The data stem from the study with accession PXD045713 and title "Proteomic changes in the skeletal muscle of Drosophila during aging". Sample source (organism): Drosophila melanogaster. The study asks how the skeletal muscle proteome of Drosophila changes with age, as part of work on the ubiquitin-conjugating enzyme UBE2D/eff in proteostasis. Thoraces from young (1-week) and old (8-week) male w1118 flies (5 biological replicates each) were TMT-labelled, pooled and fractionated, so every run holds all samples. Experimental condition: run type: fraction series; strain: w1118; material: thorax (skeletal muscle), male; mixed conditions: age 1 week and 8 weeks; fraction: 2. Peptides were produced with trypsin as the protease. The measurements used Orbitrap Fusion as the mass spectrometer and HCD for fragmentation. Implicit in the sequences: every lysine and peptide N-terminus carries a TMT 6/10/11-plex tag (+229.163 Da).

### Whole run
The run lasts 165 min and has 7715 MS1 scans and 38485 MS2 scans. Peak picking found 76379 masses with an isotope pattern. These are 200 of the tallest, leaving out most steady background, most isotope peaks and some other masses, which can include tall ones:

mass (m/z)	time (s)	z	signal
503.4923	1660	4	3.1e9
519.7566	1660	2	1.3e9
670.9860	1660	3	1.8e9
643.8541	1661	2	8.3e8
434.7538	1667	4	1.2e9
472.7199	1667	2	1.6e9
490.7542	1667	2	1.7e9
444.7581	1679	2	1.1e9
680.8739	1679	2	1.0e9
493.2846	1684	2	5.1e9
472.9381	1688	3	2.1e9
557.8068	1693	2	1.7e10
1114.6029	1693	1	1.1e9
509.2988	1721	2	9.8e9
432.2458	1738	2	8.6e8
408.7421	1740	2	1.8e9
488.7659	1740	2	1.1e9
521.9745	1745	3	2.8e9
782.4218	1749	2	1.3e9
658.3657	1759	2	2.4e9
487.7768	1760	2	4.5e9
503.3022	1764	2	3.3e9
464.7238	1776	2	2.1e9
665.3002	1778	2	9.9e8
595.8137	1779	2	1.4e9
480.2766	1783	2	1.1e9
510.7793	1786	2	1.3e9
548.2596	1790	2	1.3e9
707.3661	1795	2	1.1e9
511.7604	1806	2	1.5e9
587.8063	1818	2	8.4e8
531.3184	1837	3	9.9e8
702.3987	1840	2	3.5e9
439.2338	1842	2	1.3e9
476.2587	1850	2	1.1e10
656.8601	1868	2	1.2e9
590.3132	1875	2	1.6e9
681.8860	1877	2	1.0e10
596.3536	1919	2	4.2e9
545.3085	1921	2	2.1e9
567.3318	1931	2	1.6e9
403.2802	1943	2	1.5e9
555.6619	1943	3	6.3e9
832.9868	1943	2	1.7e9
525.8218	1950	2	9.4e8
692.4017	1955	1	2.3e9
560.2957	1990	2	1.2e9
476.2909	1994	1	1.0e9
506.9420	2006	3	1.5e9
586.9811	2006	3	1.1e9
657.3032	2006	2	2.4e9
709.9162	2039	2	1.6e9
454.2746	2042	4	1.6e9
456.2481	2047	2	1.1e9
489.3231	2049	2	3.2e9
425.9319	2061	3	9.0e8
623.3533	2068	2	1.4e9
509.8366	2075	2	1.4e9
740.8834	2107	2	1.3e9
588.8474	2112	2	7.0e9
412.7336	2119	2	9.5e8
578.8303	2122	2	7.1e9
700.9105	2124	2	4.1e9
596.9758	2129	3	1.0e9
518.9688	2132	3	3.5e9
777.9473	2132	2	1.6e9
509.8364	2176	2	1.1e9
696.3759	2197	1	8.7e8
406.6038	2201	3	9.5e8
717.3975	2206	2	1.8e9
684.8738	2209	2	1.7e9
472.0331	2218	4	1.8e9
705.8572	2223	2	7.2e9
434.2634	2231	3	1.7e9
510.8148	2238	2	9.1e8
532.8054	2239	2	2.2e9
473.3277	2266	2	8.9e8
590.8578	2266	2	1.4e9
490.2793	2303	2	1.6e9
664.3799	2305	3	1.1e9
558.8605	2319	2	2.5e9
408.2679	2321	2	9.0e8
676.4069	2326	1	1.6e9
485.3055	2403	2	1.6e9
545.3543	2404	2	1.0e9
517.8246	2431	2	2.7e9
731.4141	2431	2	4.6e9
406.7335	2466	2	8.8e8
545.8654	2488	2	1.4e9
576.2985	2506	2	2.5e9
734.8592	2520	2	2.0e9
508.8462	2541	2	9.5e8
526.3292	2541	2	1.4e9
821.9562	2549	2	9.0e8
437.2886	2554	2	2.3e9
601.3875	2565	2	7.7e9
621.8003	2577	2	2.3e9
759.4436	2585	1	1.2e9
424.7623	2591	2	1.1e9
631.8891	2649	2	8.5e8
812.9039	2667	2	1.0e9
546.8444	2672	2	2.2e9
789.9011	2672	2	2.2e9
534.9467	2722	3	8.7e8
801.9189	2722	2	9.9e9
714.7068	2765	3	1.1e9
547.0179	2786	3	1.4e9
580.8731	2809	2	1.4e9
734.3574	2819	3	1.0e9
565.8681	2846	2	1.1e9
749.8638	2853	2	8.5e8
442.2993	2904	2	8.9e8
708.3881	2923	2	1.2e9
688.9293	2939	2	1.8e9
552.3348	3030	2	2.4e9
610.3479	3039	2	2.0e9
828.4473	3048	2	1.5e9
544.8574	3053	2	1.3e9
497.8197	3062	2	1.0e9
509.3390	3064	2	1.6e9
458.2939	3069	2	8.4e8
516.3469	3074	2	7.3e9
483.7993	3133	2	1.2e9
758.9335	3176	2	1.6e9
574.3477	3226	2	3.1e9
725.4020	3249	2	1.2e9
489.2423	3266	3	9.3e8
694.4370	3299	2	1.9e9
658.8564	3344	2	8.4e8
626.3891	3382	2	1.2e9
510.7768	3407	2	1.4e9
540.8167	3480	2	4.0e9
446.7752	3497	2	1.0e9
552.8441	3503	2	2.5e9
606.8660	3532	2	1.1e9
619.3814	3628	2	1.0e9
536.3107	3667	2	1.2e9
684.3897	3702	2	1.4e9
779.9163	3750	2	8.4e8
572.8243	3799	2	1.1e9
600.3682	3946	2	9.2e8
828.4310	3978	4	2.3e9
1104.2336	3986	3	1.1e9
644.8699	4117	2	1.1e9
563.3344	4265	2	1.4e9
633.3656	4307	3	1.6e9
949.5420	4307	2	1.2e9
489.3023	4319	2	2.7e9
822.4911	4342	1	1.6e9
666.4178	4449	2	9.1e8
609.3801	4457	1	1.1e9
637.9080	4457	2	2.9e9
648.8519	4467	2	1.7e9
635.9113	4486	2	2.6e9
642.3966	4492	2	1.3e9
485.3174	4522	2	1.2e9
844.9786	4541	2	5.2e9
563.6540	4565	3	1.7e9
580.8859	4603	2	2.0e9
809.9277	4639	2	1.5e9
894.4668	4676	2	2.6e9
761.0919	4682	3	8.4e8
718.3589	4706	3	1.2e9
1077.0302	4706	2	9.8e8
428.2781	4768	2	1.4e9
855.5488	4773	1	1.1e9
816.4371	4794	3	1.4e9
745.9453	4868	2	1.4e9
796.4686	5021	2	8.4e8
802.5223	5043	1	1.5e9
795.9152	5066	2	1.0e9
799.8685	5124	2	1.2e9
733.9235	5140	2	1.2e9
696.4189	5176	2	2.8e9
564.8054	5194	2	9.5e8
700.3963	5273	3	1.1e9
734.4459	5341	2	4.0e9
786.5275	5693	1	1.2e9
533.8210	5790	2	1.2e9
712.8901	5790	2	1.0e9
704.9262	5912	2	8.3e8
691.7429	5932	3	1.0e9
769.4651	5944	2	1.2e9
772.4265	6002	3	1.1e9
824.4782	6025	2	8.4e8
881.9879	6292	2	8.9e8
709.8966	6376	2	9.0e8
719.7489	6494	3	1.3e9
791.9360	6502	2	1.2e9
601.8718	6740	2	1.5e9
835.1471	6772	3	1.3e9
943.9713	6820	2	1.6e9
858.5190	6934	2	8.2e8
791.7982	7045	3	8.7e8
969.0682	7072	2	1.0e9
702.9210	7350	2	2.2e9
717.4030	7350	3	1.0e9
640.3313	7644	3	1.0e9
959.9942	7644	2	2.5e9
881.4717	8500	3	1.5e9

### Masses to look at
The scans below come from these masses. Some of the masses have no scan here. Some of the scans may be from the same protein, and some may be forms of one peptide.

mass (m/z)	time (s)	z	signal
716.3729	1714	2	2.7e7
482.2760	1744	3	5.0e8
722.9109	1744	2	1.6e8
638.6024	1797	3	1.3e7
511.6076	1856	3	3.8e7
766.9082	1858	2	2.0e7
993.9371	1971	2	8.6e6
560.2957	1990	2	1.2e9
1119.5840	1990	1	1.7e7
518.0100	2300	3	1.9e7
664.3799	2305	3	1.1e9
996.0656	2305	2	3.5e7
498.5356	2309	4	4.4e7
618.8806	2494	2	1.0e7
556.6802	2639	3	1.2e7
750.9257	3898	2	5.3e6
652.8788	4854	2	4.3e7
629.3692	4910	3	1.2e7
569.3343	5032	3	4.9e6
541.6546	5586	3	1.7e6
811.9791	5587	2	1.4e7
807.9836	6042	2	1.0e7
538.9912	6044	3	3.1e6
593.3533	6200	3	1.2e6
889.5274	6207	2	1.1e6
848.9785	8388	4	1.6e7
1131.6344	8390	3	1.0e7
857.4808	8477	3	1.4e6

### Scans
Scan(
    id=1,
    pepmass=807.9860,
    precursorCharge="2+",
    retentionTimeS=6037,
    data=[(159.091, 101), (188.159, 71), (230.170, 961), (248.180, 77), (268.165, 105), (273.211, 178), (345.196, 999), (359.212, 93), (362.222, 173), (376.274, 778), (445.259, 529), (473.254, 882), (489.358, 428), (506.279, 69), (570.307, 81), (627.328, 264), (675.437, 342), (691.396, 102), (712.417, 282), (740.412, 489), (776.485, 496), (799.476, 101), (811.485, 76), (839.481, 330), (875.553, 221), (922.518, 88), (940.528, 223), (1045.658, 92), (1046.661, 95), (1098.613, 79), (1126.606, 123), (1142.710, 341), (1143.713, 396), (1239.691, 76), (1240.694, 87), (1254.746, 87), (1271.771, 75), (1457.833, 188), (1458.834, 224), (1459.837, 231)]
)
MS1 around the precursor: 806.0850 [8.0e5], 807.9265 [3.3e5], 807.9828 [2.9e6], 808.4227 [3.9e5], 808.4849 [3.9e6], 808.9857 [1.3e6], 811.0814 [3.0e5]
Fragment ions:
376.274  y1
489.358  y2
675.437  y3
776.485  y4
875.553  y5
1045.658  y7
1142.710  y8
345.196  b1
473.254  b2
570.307  b3
627.328  b4
740.412  b5
839.481  b6
940.528  b7
1126.606  b8
1239.691  b9
922.518  b7-H2O
445.259  a2
712.417  a5
811.485  a6
1098.613  a8
799.476  precursor-NH3²⁺
268.165  PGL internal
159.091  immonium W
230.170  whole tag
1046.661  y7 isotope
1143.713  y8 isotope
1240.694  b9 isotope
Putative IDs:
- DQPGLVTWLK, 0.99
From: Protein Obscurin (Obsc, A8DYP0)

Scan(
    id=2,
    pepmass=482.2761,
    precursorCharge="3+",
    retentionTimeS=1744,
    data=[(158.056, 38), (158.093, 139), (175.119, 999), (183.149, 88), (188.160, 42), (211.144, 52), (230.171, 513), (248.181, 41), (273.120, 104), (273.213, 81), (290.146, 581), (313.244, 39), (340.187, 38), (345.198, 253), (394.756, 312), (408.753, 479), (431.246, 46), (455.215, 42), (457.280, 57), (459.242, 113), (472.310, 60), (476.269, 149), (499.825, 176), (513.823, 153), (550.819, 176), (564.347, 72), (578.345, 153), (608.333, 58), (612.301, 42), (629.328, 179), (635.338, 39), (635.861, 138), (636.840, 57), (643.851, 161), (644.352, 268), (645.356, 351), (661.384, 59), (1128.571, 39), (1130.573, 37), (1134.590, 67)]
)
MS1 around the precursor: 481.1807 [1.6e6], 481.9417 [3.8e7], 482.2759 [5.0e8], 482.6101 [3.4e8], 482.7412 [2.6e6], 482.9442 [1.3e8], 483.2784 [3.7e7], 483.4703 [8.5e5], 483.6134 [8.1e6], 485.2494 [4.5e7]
Fragment ions:
175.119  y1
290.146  y2
629.328  y5
550.819  y7²⁺
345.198  b1
459.242  b2
408.753  b3²⁺
457.280  b4²⁺
513.823  b5²⁺
578.345  b6²⁺
635.861  b7²⁺
158.093  y1-NH3
273.120  y2-NH3
612.301  y5-NH3
431.246  a2
183.149  PL-CO internal
211.144  PL internal
340.187  PLE internal
455.215  PLED internal
472.310  NK internal
230.171  whole tag
Putative IDs:
- DNKPLEDR, 0.99
From: Protein Obscurin (Obsc, A8DYP0)

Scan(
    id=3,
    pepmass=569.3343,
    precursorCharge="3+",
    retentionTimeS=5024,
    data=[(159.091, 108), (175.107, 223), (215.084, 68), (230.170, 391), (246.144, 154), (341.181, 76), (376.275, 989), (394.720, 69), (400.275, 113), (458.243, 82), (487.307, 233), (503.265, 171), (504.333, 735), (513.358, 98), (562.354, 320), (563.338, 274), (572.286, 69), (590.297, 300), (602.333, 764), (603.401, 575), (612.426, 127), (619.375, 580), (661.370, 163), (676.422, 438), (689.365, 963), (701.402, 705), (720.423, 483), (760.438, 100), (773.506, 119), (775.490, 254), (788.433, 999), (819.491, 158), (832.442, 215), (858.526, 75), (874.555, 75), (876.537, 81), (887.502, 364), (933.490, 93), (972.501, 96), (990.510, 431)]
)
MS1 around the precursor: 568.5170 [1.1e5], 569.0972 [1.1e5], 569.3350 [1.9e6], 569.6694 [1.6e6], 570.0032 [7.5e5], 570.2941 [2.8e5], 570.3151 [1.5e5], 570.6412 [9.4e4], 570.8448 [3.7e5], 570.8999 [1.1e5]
Fragment ions:
376.275  y1
504.333  y2
603.401  y3
773.506  y5
874.555  y6
487.307  b3
602.333  b4
701.402  b5
832.442  b6
933.490  b7
990.510  b8
972.501  b8-H2O
230.170  whole tag
Putative IDs:
- TVGDVMTGIVQK, 0.99
From: Protein mini spindles (msps, Q9VEZ3)
Probable co-eluting peptide: TGDSVVVVTGWK [z=3] - b3 503.265, y2 562.354, b4 590.297, y3 619.375, b5 689.365, y4 720.423, b6 788.433, y5 819.491, b7 887.502

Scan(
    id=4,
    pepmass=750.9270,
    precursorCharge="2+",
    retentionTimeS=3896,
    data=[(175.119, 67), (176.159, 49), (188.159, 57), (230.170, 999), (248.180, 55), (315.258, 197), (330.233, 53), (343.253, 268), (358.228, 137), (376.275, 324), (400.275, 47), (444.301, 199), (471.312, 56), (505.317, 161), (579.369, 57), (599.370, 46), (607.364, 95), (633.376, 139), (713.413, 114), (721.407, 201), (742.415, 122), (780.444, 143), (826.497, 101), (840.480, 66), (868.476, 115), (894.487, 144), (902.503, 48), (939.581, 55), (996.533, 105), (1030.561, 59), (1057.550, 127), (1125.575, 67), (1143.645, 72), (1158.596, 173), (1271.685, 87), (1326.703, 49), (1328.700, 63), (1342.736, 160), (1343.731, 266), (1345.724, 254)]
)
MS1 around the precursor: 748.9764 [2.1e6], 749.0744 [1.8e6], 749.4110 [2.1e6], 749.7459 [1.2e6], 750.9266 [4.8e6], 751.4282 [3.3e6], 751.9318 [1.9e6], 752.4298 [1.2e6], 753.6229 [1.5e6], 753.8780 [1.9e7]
Fragment ions:
376.275  y1
505.317  y2
633.376  y3
1030.561  y6
1143.645  y7
358.228  b2
471.312  b3
868.476  b6
996.533  b7
1125.575  b8
713.413  y4-NH3
330.233  a2
742.415  precursor-NH3²⁺
230.170  whole tag
Putative IDs:
- AGIHYPQEK, 0.25
From: Protein mini spindles (msps, Q9VEZ3), if the peptide is right

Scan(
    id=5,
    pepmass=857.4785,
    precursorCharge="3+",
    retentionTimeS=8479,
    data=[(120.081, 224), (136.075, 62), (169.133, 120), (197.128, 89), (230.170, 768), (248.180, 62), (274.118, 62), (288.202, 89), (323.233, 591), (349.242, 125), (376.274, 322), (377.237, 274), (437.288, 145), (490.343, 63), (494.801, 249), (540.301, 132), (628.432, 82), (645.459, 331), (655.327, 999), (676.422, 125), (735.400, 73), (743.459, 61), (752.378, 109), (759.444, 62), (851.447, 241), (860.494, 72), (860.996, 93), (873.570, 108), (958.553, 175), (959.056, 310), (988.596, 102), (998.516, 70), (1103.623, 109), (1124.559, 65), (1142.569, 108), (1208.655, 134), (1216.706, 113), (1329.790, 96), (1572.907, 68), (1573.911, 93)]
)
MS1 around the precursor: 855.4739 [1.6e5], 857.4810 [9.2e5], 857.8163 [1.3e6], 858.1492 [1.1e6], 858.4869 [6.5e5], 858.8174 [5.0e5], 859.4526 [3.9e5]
Fragment ions:
376.274  y1
645.459  y3
323.233  y3²⁺
873.570  y5
437.288  y5²⁺
988.596  y6
494.801  y6²⁺
1103.623  y7
1216.706  y8
1329.790  y9
1572.907  y12
860.494  y13²⁺
958.553  y15²⁺
377.237  b1
540.301  b2
655.327  b3
752.378  b4
851.447  b5
998.516  b6
1142.569  b8
628.432  y3-NH3
743.459  y4-NH3
1124.559  b8-H2O
349.242  a1
169.133  PV-CO internal
197.128  PV internal
120.081  immonium F
136.075  immonium Y
230.170  whole tag
860.996  y13²⁺ isotope
959.056  y15²⁺ isotope
1573.911  y12 isotope
Putative IDs:
- FYDPVFGSVLLDDLDIRK, 0.99
From: Multidrug resistance protein homolog 65 (Mdr65, Q00748)

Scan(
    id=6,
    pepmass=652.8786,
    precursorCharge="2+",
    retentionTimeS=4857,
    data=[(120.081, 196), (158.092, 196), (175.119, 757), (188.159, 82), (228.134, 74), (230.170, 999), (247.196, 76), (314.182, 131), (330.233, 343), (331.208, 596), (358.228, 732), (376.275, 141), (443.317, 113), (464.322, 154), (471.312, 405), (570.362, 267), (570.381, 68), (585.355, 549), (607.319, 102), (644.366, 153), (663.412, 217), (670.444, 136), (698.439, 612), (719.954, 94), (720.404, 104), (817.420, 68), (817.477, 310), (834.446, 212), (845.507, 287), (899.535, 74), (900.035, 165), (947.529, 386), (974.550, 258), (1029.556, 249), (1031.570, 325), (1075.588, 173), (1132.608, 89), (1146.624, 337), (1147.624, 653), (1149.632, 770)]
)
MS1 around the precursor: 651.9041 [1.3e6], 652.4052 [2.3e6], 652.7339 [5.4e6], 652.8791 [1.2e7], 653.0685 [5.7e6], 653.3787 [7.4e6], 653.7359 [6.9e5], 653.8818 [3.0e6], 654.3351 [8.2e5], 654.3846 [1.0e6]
Fragment ions:
175.119  y1
331.208  y3
607.319  y5
720.404  y6
834.446  y7
947.529  y8
358.228  b1
471.312  b2
585.355  b3
698.439  b4
845.507  b5
974.550  b6
1031.570  b7
158.092  y1-NH3
314.182  y3-NH3
817.420  y7-NH3
330.233  a1
443.317  a2
670.444  a4
644.366  precursor-NH3²⁺
228.134  LN internal
120.081  immonium F
230.170  whole tag
Putative IDs:
- QLNLFEGVR, 0.99
From: Multidrug resistance protein homolog 65 (Mdr65, Q00748)

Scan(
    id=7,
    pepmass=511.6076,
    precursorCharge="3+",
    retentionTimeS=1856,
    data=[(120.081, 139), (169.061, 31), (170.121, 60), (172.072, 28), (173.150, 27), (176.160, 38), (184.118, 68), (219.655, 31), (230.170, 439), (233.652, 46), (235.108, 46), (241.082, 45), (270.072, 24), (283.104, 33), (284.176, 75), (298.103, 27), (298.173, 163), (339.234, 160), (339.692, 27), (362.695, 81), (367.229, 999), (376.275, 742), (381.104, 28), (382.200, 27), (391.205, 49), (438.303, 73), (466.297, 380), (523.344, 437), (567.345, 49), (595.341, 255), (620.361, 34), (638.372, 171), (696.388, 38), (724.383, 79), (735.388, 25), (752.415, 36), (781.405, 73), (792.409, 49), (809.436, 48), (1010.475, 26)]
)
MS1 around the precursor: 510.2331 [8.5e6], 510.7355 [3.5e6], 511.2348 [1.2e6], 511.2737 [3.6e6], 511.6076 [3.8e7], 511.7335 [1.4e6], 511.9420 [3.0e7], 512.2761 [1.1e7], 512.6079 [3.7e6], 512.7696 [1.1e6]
Fragment ions:
376.275  y1
523.344  y2
638.372  y3
752.415  y4
809.436  y5
367.229  b1
184.118  b1²⁺
466.297  b2
233.652  b2²⁺
595.341  b3
298.173  b3²⁺
724.383  b4
362.695  b4²⁺
781.405  b5
391.205  b5²⁺
1010.475  b7
620.361  y3-H2O
735.388  y4-NH3
792.409  y5-NH3
382.200  b5-H2O²⁺
339.234  a1
438.303  a2
567.345  a3
696.388  a4
172.072  GN internal
120.081  immonium F
230.170  whole tag
Putative IDs:
- HVEEGNDFK, 0.99
From: Protein Obscurin (Obsc, A8DYP0)

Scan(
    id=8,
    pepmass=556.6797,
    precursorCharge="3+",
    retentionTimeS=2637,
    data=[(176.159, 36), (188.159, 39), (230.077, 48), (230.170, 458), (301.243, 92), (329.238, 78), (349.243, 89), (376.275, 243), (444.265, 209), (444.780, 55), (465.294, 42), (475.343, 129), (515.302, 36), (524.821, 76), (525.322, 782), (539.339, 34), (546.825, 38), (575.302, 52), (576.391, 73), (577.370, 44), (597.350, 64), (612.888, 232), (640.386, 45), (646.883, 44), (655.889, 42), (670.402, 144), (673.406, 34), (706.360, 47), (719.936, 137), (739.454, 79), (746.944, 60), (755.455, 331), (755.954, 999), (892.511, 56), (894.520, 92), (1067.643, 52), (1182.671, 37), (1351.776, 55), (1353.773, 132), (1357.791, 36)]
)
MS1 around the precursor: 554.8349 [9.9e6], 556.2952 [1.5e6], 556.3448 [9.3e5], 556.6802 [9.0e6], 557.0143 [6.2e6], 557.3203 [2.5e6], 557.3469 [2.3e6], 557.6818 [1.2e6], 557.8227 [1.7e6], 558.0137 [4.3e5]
Fragment ions:
376.275  y1
475.343  y2
576.391  y3
739.454  y4
577.370  y6²⁺
612.888  y7²⁺
670.402  y8²⁺
329.238  b1
444.265  b2
515.302  b3
465.294  b5²⁺
546.825  b6²⁺
597.350  b7²⁺
646.883  b8²⁺
301.243  a1
230.170  whole tag
Putative IDs:
- VDAGKYTVK, 0.99
From: Protein Obscurin (Obsc, A8DYP0)

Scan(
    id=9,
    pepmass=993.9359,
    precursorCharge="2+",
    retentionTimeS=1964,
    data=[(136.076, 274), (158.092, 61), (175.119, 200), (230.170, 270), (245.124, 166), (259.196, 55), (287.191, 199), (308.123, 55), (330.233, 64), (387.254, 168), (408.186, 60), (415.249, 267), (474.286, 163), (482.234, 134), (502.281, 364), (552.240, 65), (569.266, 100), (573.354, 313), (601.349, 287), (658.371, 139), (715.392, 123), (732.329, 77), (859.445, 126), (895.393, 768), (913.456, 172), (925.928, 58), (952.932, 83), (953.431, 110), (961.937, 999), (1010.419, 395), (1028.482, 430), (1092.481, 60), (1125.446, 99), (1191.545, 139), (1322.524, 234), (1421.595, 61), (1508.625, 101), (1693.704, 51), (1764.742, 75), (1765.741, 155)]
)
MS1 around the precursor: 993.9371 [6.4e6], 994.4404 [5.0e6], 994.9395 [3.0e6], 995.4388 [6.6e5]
Fragment ions:
175.119  y1
482.234  y4
569.266  y5
732.329  y6
895.393  y7
1010.419  y8
1125.446  y9
287.191  b1
415.249  b2
502.281  b3
601.349  b4
658.371  b5
715.392  b6
1092.481  b9
158.092  y1-NH3
245.124  y2-NH3
408.186  y3-NH3
552.240  y5-NH3
1322.524  y12-CH4SO
1421.595  y13-CH4SO
1508.625  y14-CH4SO
913.456  b8-CH4SO
1028.482  b9-CH4SO
1191.545  b10-CH4SO
259.196  a1
387.254  a2
474.286  a3
573.354  a4
961.937  precursor-CH4SO²⁺
308.123  YSG internal
136.076  immonium Y
230.170  whole tag
Putative IDs:
- GQSVGGM[+15.9949]DDYYSGYSR, 0.99
From: Protein Obscurin (Obsc, A8DYP0)

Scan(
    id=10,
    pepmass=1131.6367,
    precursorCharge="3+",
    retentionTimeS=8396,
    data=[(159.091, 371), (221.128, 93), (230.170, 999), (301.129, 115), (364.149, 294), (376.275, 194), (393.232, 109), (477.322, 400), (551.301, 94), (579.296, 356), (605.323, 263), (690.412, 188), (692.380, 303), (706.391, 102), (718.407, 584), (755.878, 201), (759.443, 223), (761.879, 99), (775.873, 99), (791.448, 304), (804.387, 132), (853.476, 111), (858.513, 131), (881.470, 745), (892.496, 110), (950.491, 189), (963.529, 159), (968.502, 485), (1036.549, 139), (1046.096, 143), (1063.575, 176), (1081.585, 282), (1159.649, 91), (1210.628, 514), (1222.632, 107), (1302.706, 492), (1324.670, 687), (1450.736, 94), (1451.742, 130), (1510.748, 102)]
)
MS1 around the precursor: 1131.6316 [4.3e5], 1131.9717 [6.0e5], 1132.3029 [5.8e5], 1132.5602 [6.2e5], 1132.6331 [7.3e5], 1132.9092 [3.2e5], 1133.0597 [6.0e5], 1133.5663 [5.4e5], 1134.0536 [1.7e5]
Fragment ions:
376.275  y1
477.322  y2
706.391  y4
963.529  y7
1302.706  y10
393.232  b1
579.296  b3
692.380  b4
791.448  b5
892.496  b6
1036.549  b8
1222.632  b9
1450.736  b11
1046.096  b15²⁺
551.301  a3
159.091  immonium W
230.170  whole tag
1451.742  b11 isotope
Putative IDs:
- YGELVTSGWIDVLAKPEISGLNDTK, 0.99
From: Protein Obscurin (Obsc, A8DYP0)

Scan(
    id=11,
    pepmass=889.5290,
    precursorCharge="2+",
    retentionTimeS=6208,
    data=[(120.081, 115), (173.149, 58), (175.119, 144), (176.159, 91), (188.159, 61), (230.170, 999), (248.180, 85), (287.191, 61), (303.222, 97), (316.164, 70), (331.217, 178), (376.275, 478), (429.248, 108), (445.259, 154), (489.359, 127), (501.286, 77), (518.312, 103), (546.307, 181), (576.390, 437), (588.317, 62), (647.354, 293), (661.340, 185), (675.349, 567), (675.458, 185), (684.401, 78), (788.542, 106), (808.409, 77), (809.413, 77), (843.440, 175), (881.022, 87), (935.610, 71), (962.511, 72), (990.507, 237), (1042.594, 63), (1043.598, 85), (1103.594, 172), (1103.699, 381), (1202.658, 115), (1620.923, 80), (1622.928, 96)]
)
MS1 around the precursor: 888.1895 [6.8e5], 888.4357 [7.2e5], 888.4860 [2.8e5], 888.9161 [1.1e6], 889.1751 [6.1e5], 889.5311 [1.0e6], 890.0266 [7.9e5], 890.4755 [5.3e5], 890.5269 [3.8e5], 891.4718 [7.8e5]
Fragment ions:
376.275  y1
489.359  y2
576.390  y3
675.458  y4
788.542  y5
935.610  y6
1103.699  y8
331.217  b1
445.259  b2
546.307  b3
675.349  b4
843.440  b6
990.507  b7
1103.594  b8
1202.658  b9
303.222  a1
518.312  a3
647.354  a4
962.511  a7
316.164  PAF internal
429.248  PAFL internal
120.081  immonium F
230.170  whole tag
Putative IDs:
- TNTEPAFLVSLK, 0.99
From: Protein Obscurin (Obsc, A8DYP0)

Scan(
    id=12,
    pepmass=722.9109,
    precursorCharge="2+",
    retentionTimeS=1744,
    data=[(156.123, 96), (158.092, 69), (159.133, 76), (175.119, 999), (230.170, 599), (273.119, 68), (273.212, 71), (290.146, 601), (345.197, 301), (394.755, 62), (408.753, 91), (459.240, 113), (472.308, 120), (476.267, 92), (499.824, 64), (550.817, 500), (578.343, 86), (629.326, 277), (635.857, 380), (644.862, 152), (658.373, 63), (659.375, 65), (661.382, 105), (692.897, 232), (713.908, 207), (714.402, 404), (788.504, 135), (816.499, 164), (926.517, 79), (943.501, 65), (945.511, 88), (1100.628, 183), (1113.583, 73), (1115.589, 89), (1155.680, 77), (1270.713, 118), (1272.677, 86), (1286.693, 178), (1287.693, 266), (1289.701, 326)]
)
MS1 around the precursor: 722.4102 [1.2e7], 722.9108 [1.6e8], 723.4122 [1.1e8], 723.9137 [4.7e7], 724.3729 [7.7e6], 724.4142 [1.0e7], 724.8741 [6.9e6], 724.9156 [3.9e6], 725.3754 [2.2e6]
The same neutral mass as scan 2, at another charge and at about the same time. The peaks in common include that scan's b1, b2, b6²⁺, b7²⁺, y1, y2, y5 and y7²⁺.
Fragment ions:
175.119  y1
290.146  y2
629.326  y5
1100.628  y7
550.817  y7²⁺
345.197  b1
459.240  b2
816.499  b3
1155.680  b6
578.343  b6²⁺
1270.713  b7
635.857  b7²⁺
158.092  y1-NH3
273.119  y2-NH3
788.504  a3
713.908  precursor-H2O²⁺
714.402  precursor-NH3²⁺
472.308  NK internal
230.170  whole tag
Putative IDs:
- DNKPLEDR, 0.98
From: Protein Obscurin (Obsc, A8DYP0)

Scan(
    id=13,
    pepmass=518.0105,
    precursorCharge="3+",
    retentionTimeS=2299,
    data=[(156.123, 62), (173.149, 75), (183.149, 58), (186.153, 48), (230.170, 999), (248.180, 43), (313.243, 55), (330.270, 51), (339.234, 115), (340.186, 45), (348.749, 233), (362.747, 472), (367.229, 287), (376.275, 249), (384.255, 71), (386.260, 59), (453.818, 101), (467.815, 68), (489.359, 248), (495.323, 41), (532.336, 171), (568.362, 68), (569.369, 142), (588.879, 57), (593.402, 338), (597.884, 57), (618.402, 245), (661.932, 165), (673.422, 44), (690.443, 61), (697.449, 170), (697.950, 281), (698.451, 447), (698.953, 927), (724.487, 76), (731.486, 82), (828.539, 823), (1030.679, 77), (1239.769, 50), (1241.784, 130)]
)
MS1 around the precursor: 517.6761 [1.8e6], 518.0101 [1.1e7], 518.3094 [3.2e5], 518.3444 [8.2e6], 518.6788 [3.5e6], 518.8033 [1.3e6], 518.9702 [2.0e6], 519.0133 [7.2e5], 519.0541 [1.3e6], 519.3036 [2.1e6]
Fragment ions:
376.275  y1
489.359  y2
618.402  y3
731.486  y4
828.539  y5
593.402  y6²⁺
367.229  b1
724.487  b2
362.747  b2²⁺
467.815  b4²⁺
532.336  b5²⁺
588.879  b6²⁺
339.234  a1
340.186  PIE internal
230.170  whole tag
Putative IDs:
- HKPIELK, 0.99
From: Protein Obscurin (Obsc, A8DYP0)

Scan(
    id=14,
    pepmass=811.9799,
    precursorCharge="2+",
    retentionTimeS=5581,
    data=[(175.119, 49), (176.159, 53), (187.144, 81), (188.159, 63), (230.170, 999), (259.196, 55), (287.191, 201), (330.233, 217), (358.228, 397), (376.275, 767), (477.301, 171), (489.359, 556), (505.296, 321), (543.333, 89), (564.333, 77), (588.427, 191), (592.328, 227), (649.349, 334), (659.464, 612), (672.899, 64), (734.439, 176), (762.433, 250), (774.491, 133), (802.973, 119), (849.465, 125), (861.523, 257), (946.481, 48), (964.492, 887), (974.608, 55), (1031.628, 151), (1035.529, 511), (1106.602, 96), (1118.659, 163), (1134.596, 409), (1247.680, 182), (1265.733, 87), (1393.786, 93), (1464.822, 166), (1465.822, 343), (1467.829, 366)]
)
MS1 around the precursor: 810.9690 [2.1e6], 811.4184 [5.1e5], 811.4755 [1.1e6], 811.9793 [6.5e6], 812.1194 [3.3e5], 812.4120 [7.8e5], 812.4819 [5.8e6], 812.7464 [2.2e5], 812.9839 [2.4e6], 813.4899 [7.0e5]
Fragment ions:
376.275  y1
489.359  y2
588.427  y3
659.464  y4
774.491  y5
861.523  y6
974.608  y7
1031.628  y8
1118.659  y9
1265.733  y10
287.191  b1
358.228  b2
505.296  b3
592.328  b4
649.349  b5
762.433  b6
849.465  b7
964.492  b8
1035.529  b9
1134.596  b10
1247.680  b11
946.481  b8-H2O
259.196  a1
330.233  a2
477.301  a3
564.333  a4
734.439  a6
1106.602  a10
802.973  precursor-H2O²⁺
230.170  whole tag
Putative IDs:
- GAFSGLSDAVLK, 0.99
From: Multidrug resistance protein homolog 65 (Mdr65, Q00748)

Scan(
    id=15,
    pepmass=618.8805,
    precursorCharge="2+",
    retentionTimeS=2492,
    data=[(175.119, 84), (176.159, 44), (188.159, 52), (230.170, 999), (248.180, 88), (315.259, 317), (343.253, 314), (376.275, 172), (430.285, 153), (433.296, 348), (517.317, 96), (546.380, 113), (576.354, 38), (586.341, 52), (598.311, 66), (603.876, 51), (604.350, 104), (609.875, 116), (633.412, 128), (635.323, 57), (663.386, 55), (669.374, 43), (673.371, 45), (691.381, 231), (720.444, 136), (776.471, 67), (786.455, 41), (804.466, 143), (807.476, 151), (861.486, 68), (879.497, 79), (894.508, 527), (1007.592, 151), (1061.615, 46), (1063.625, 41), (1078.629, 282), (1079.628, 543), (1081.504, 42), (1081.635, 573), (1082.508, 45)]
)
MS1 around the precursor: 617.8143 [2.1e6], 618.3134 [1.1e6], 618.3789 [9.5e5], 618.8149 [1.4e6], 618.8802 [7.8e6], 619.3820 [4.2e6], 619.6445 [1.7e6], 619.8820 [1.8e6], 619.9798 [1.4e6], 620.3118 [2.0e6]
Fragment ions:
376.275  y1
433.296  y2
546.380  y3
633.412  y4
720.444  y5
807.476  y6
894.508  y7
343.253  b1
430.285  b2
517.317  b3
604.350  b4
691.381  b5
804.466  b6
861.486  b7
586.341  b4-H2O
673.371  b5-H2O
786.455  b6-H2O
315.259  a1
576.354  a4
663.386  a5
776.471  a6
609.875  precursor-H2O²⁺
230.170  whole tag
Putative IDs:
- ISSSSIGK, 0.99
From: Protein Obscurin (Obsc, A8DYP0)

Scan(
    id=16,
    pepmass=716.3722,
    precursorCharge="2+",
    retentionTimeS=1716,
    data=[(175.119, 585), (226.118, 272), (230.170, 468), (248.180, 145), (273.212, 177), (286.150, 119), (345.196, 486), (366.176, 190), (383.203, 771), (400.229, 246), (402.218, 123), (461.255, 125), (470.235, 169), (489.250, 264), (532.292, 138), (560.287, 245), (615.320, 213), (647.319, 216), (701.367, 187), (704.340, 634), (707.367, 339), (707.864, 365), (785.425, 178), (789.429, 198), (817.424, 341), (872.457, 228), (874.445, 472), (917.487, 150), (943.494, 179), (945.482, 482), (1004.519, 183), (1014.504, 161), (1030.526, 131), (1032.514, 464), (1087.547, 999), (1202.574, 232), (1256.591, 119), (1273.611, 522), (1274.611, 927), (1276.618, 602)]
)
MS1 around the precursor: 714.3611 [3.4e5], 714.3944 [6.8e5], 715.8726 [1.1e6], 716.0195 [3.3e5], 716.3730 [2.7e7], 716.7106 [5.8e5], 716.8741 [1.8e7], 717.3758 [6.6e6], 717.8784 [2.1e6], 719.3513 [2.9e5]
Fragment ions:
175.119  y1
400.229  y3
615.320  y6
785.425  y8
872.457  y9
943.494  y10
1030.526  y11
1087.547  y12
345.196  b1
402.218  b2
489.250  b3
560.287  b4
647.319  b5
704.340  b6
817.424  b7
874.445  b8
945.482  b9
1032.514  b10
286.150  y2-NH3
383.203  y3-NH3
470.235  y4-NH3
1014.504  b10-H2O
461.255  a3
532.292  a4
789.429  a7
917.487  a9
1004.519  a10
707.367  precursor-H2O²⁺
707.864  precursor-NH3²⁺
226.118  PQ internal
230.170  whole tag
Putative IDs:
- DGSASGIGASPQR, 0.99
From: Protein mini spindles (msps, Q9VEZ3)

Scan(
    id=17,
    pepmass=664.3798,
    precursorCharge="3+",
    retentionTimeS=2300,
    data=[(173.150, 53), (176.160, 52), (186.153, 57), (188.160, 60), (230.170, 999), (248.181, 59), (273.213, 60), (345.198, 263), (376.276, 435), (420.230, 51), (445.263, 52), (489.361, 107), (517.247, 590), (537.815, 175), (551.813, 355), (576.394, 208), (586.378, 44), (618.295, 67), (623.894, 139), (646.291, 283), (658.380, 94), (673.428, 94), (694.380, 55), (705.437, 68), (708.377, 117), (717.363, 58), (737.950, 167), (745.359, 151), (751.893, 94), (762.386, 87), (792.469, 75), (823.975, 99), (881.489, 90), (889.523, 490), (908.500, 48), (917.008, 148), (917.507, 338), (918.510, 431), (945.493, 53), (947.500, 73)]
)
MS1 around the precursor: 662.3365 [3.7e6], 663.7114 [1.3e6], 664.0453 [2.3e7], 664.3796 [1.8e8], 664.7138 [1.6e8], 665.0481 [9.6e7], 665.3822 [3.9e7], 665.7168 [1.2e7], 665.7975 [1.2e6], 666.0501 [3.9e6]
Fragment ions:
376.276  y1
489.361  y2
576.394  y3
705.437  y4
792.469  y5
889.523  y6
445.263  y6²⁺
623.894  y7²⁺
673.428  y8²⁺
737.950  y9²⁺
823.975  y11²⁺
345.198  b1
517.247  b3
646.291  b4
745.359  b5
551.813  b6²⁺
708.377  b9²⁺
751.893  b10²⁺
618.295  a4
717.363  a5
658.380  precursor-H2O³⁺
586.378  EVK internal
230.170  whole tag
Putative IDs:
- DGDEVKPSESIK, 0.99
From: Protein Obscurin (Obsc, A8DYP0)

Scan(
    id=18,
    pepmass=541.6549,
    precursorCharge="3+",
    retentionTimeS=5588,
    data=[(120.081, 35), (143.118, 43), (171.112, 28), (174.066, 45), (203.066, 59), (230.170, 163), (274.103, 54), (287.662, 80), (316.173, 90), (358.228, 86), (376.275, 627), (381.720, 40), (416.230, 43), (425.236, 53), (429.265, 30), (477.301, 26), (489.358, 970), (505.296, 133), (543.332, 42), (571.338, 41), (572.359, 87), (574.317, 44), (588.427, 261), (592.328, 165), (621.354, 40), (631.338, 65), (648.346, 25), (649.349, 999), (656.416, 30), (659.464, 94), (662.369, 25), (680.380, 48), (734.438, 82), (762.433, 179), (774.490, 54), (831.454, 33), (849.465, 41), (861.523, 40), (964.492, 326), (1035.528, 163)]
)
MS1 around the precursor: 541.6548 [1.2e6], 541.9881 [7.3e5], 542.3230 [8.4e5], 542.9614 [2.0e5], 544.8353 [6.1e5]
Same neutral mass as scan 14, at another charge and at about the same time. The peaks in common include scan 14's b8, b9, y1, y2, y3, y4, y5 and y6.
Fragment ions:
376.275  y1
489.358  y2
588.427  y3
659.464  y4
774.490  y5
861.523  y6
358.228  b2
505.296  b3
592.328  b4
649.349  b5
762.433  b6
849.465  b7
964.492  b8
1035.528  b9
574.317  b4-H2O
631.338  b5-H2O
831.454  b7-H2O
477.301  a3
621.354  a5
734.438  a6
143.118  GL-CO internal
171.112  GL internal
203.066  SD internal
274.103  SDA internal
120.081  immonium F
230.170  whole tag
Putative IDs:
- GAFSGLSDAVLK, 0.99
From: Multidrug resistance protein homolog 65 (Mdr65, Q00748)

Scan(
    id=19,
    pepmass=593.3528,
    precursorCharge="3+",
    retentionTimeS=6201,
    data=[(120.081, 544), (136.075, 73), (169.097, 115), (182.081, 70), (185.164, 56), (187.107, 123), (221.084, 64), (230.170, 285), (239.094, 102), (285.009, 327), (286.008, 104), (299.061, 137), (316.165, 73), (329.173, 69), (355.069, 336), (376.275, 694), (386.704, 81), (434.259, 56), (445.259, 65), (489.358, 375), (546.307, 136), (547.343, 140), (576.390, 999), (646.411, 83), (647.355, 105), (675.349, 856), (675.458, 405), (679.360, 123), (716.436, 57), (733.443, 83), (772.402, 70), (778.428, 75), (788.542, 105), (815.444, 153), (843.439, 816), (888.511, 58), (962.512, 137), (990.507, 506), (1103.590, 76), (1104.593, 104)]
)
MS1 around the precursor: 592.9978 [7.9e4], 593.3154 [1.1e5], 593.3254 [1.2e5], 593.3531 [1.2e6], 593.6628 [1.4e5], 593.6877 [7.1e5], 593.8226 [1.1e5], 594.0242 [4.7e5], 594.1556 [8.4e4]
The same neutral mass as scan 11, at another charge and at about the same time. Shared peaks include scan 11's b6, b7, b8, y1, y2, y3, y4 and y5.
Fragment ions:
376.275  y1
489.358  y2
576.390  y3
675.458  y4
788.542  y5
445.259  b2
546.307  b3
675.349  b4
772.402  b5
843.439  b6
990.507  b7
1103.590  b8
647.355  a4
815.444  a6
962.512  a7
169.097  PA internal
187.107  VS internal
316.165  PAF internal
120.081  immonium F
230.170  whole tag
1104.593  b8 isotope
Putative IDs:
- TNTEPAFLVSLK, 0.99
From: Protein Obscurin (Obsc, A8DYP0)

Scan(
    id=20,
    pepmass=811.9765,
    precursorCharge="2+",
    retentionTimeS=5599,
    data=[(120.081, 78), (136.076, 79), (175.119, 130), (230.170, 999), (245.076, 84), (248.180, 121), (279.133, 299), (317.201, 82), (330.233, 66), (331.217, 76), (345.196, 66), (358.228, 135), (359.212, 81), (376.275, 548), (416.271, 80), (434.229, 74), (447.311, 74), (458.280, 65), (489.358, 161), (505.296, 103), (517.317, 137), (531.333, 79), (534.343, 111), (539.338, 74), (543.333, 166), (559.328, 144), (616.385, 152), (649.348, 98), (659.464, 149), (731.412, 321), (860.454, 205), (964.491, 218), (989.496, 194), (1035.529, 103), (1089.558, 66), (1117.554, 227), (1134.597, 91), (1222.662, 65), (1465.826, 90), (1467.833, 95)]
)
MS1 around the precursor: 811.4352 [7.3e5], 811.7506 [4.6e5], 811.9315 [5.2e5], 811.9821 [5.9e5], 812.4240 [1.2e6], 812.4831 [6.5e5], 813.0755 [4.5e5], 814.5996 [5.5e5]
Same neutral mass as scan 18, at another charge and at about the same time. Shared peaks include scan 18's b2, b3, b5, b8, b9, y1, y2 and y4.
Fragment ions:
376.275  y1
489.358  y2
659.464  y4
358.228  b2
505.296  b3
649.348  b5
964.491  b8
1035.529  b9
1134.597  b10
330.233  a2
120.081  immonium F
230.170  whole tag
Putative IDs:
- GAFSGLSDAVLK, 0.99
From: Multidrug resistance protein homolog 65 (Mdr65, Q00748)

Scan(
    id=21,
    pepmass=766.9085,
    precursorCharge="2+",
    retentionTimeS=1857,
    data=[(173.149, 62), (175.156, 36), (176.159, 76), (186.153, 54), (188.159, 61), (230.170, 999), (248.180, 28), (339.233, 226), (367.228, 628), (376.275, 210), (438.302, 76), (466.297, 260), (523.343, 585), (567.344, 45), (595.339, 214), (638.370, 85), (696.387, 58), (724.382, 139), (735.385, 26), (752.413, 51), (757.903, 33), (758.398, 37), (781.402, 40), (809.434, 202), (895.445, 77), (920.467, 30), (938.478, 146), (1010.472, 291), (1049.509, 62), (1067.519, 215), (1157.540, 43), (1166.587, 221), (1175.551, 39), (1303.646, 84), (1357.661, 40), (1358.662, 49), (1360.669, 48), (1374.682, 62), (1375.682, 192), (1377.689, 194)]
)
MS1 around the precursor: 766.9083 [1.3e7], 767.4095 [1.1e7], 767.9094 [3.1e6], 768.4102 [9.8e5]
Same neutral mass as scan 7, in a different charge state and at about the same time. Recurring here: scan 7's b4, b5, b7, y1, y2, y3, y4 and y5.
Fragment ions:
376.275  y1
523.343  y2
638.370  y3
752.413  y4
809.434  y5
938.478  y6
1067.519  y7
1166.587  y8
367.228  b1
466.297  b2
595.339  b3
724.382  b4
781.402  b5
895.445  b6
1010.472  b7
1157.540  b8
735.385  y4-NH3
920.467  y6-H2O
1049.509  y7-H2O
339.233  a1
438.302  a2
567.344  a3
696.387  a4
757.903  precursor-H2O²⁺
758.398  precursor-NH3²⁺
230.170  whole tag
Putative IDs:
- HVEEGNDFK, 0.99
From: Protein Obscurin (Obsc, A8DYP0)

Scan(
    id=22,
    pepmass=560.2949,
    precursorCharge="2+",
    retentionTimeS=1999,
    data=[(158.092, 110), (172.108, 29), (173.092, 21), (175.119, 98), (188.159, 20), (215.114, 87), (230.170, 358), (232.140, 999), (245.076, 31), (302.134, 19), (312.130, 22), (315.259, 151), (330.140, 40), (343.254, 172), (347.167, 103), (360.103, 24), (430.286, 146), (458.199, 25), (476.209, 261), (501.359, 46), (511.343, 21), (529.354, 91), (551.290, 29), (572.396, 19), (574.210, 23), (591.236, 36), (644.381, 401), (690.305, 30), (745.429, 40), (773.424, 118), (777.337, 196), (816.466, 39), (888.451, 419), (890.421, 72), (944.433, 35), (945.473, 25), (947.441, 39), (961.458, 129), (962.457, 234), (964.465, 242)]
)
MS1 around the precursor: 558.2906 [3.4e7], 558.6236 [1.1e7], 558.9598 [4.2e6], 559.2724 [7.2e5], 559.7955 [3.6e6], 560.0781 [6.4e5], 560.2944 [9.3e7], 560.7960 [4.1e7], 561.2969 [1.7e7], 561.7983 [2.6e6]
Fragment ions:
175.119  y1
232.140  y2
347.167  y3
476.209  y4
591.236  y5
690.305  y6
777.337  y7
343.254  b1
430.286  b2
529.354  b3
644.381  b4
773.424  b5
888.451  b6
945.473  b7
158.092  y1-NH3
215.114  y2-NH3
330.140  y3-NH3
458.199  y4-H2O
574.210  y5-NH3
511.343  b3-H2O
315.259  a1
501.359  a3
745.429  a5
551.290  precursor-H2O²⁺
245.076  DE internal
302.134  SVD internal
360.103  DED internal
230.170  whole tag
Putative IDs:
- ISVDEDGR, 0.99
From: Protein Obscurin (Obsc, A8DYP0)

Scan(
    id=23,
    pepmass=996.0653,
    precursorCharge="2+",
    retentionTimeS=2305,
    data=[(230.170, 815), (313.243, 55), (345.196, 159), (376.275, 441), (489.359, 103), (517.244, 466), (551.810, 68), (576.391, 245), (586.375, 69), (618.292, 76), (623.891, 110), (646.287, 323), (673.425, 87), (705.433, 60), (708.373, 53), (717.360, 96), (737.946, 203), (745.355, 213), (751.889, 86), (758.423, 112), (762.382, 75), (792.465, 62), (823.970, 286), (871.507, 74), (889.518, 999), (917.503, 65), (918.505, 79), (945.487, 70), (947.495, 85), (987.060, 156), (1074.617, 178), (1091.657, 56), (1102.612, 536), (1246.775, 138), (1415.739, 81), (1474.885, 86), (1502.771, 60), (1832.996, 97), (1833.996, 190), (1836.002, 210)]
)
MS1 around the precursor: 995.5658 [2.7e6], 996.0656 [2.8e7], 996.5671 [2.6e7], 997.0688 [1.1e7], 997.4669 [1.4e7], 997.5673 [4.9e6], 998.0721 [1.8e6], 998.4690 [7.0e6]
Same neutral mass as scan 17, at another charge and at about the same time. The peaks in common include scan 17's y3, y4, y5, y6, y7²⁺, y8²⁺, y9²⁺ and y11²⁺.
Fragment ions:
376.275  y1
489.359  y2
576.391  y3
705.433  y4
792.465  y5
889.518  y6
1246.775  y7
623.891  y7²⁺
673.425  y8²⁺
1474.885  y9
737.946  y9²⁺
823.970  y11²⁺
345.196  b1
517.244  b3
646.287  b4
745.355  b5
1102.612  b6
551.810  b6²⁺
1415.739  b9
708.373  b9²⁺
1502.771  b10
751.889  b10²⁺
871.507  y6-H2O
618.292  a4
717.360  a5
1074.617  a6
987.060  precursor-H2O²⁺
586.375  EVK internal
230.170  whole tag
Putative IDs:
- DGDEVKPSESIK, 0.99
From: Protein Obscurin (Obsc, A8DYP0)

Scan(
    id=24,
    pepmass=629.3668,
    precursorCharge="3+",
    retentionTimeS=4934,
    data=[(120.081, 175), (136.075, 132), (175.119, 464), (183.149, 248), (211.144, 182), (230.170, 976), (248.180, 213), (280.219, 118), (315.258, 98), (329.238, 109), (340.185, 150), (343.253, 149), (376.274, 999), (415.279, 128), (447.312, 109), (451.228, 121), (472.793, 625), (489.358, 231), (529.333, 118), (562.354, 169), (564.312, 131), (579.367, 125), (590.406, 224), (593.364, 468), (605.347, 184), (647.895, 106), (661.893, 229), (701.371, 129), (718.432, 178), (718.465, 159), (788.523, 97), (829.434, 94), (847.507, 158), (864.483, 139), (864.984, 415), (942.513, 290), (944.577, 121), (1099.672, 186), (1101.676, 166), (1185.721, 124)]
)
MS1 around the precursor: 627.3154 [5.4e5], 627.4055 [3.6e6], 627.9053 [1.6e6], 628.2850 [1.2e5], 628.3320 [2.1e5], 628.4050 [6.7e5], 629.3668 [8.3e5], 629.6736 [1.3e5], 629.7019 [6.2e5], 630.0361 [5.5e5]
Fragment ions:
175.119  y1
451.228  y3
564.312  y4
701.371  y5
829.434  y6
942.513  y7
415.279  b3²⁺
944.577  b4
472.793  b4²⁺
529.333  b5²⁺
1185.721  b6
593.364  b6²⁺
661.893  b7²⁺
718.432  b8²⁺
120.081  immonium F
230.170  whole tag
Putative IDs:
- KLEDLQHIFER, 0.99
From: RNA helicase aquarius (salsa, Q7KSN8)

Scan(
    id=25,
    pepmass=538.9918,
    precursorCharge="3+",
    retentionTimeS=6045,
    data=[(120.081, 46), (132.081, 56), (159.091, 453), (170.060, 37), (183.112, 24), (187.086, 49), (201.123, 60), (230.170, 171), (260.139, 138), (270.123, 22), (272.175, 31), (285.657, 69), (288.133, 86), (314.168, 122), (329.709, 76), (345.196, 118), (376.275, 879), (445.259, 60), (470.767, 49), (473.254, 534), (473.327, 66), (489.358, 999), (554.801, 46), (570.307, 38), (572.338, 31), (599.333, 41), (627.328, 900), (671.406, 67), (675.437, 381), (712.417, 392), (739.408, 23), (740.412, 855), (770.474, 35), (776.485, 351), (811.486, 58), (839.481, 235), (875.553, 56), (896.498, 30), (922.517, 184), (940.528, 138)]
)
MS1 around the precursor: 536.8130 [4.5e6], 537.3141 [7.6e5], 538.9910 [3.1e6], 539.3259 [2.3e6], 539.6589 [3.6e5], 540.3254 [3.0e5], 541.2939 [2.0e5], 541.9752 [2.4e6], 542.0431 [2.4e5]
Same neutral mass as scan 1, at another charge and at about the same time. The peaks in common include that scan's b5, b6, b7, y1, y2, y3, y4 and y5.
Fragment ions:
376.275  y1
489.358  y2
675.437  y3
776.485  y4
875.553  y5
345.196  b1
473.254  b2
570.307  b3
627.328  b4
740.412  b5
839.481  b6
940.528  b7
329.709  y3-NH3²⁺
922.517  b7-H2O
445.259  a2
599.333  a4
712.417  a5
811.486  a6
183.112  VT-H2O internal
201.123  VT internal
260.139  TW-CO internal
270.123  TW-H2O internal
288.133  TW internal
159.091  immonium W
230.170  whole tag
Putative IDs:
- DQPGLVTWLK, 0.99
From: Protein Obscurin (Obsc, A8DYP0)

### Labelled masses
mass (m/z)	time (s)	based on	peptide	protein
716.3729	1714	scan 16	DGSASGIGASPQR	msps
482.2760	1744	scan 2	DNKPLEDR	Obsc
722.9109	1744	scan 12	DNKPLEDR	Obsc
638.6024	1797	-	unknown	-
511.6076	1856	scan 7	HVEEGNDFK	Obsc
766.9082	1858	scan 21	HVEEGNDFK	Obsc
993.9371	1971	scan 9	GQSVGGM[+15.9949]DDYYSGYSR	Obsc
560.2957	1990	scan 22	ISVDEDGR	Obsc
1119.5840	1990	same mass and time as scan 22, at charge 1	ISVDEDGR	Obsc
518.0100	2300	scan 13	HKPIELK	Obsc
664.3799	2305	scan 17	DGDEVKPSESIK	Obsc
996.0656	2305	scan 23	DGDEVKPSESIK	Obsc
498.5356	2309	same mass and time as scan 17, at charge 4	DGDEVKPSESIK	Obsc
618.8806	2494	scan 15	ISSSSIGK	Obsc
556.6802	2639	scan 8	VDAGKYTVK	Obsc
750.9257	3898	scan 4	AGIHYPQEK (only a guess)	msps, if the peptide is right
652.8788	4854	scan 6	QLNLFEGVR	Mdr65
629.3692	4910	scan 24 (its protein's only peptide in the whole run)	KLEDLQHIFER	salsa (rests on one peptide)
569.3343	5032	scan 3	TVGDVMTGIVQK	msps
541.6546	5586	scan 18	GAFSGLSDAVLK	Mdr65
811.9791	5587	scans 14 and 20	GAFSGLSDAVLK	Mdr65
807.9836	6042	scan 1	DQPGLVTWLK	Obsc
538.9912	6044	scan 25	DQPGLVTWLK	Obsc
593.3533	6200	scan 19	TNTEPAFLVSLK	Obsc
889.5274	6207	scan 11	TNTEPAFLVSLK	Obsc
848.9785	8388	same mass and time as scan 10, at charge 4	YGELVTSGWIDVLAKPEISGLNDTK	Obsc
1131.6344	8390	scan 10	YGELVTSGWIDVLAKPEISGLNDTK	Obsc
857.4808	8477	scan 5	FYDPVFGSVLLDDLDIRK	Mdr65

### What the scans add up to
- Scans 1, 2, 7, 8, 9, 10, 11, 12, 13, 15, 17, 19, 21, 22, 23 and 25: 11 peptides of Protein Obscurin (Obsc, A8DYP0). These scans cover residues 670-676, 903-918, 1042-1059, 1119-1130, 1454-1461, 1571-1579, 1649-1657, 2003-2027, 2257-2268 and 3702-3709 of its 4218 residues.
- Scans 3 and 16: 2 peptides of Protein mini spindles (msps, Q9VEZ3). These scans cover residues 85-96 and 1852-1864 of its 2042 residues. Scan 4 may belong here too.
- Scans 5, 6, 14, 18 and 20: 3 peptides of Multidrug resistance protein homolog 65 (Mdr65, Q00748). These scans cover residues 298-309, 456-473 and 1052-1060 of its 1302 residues.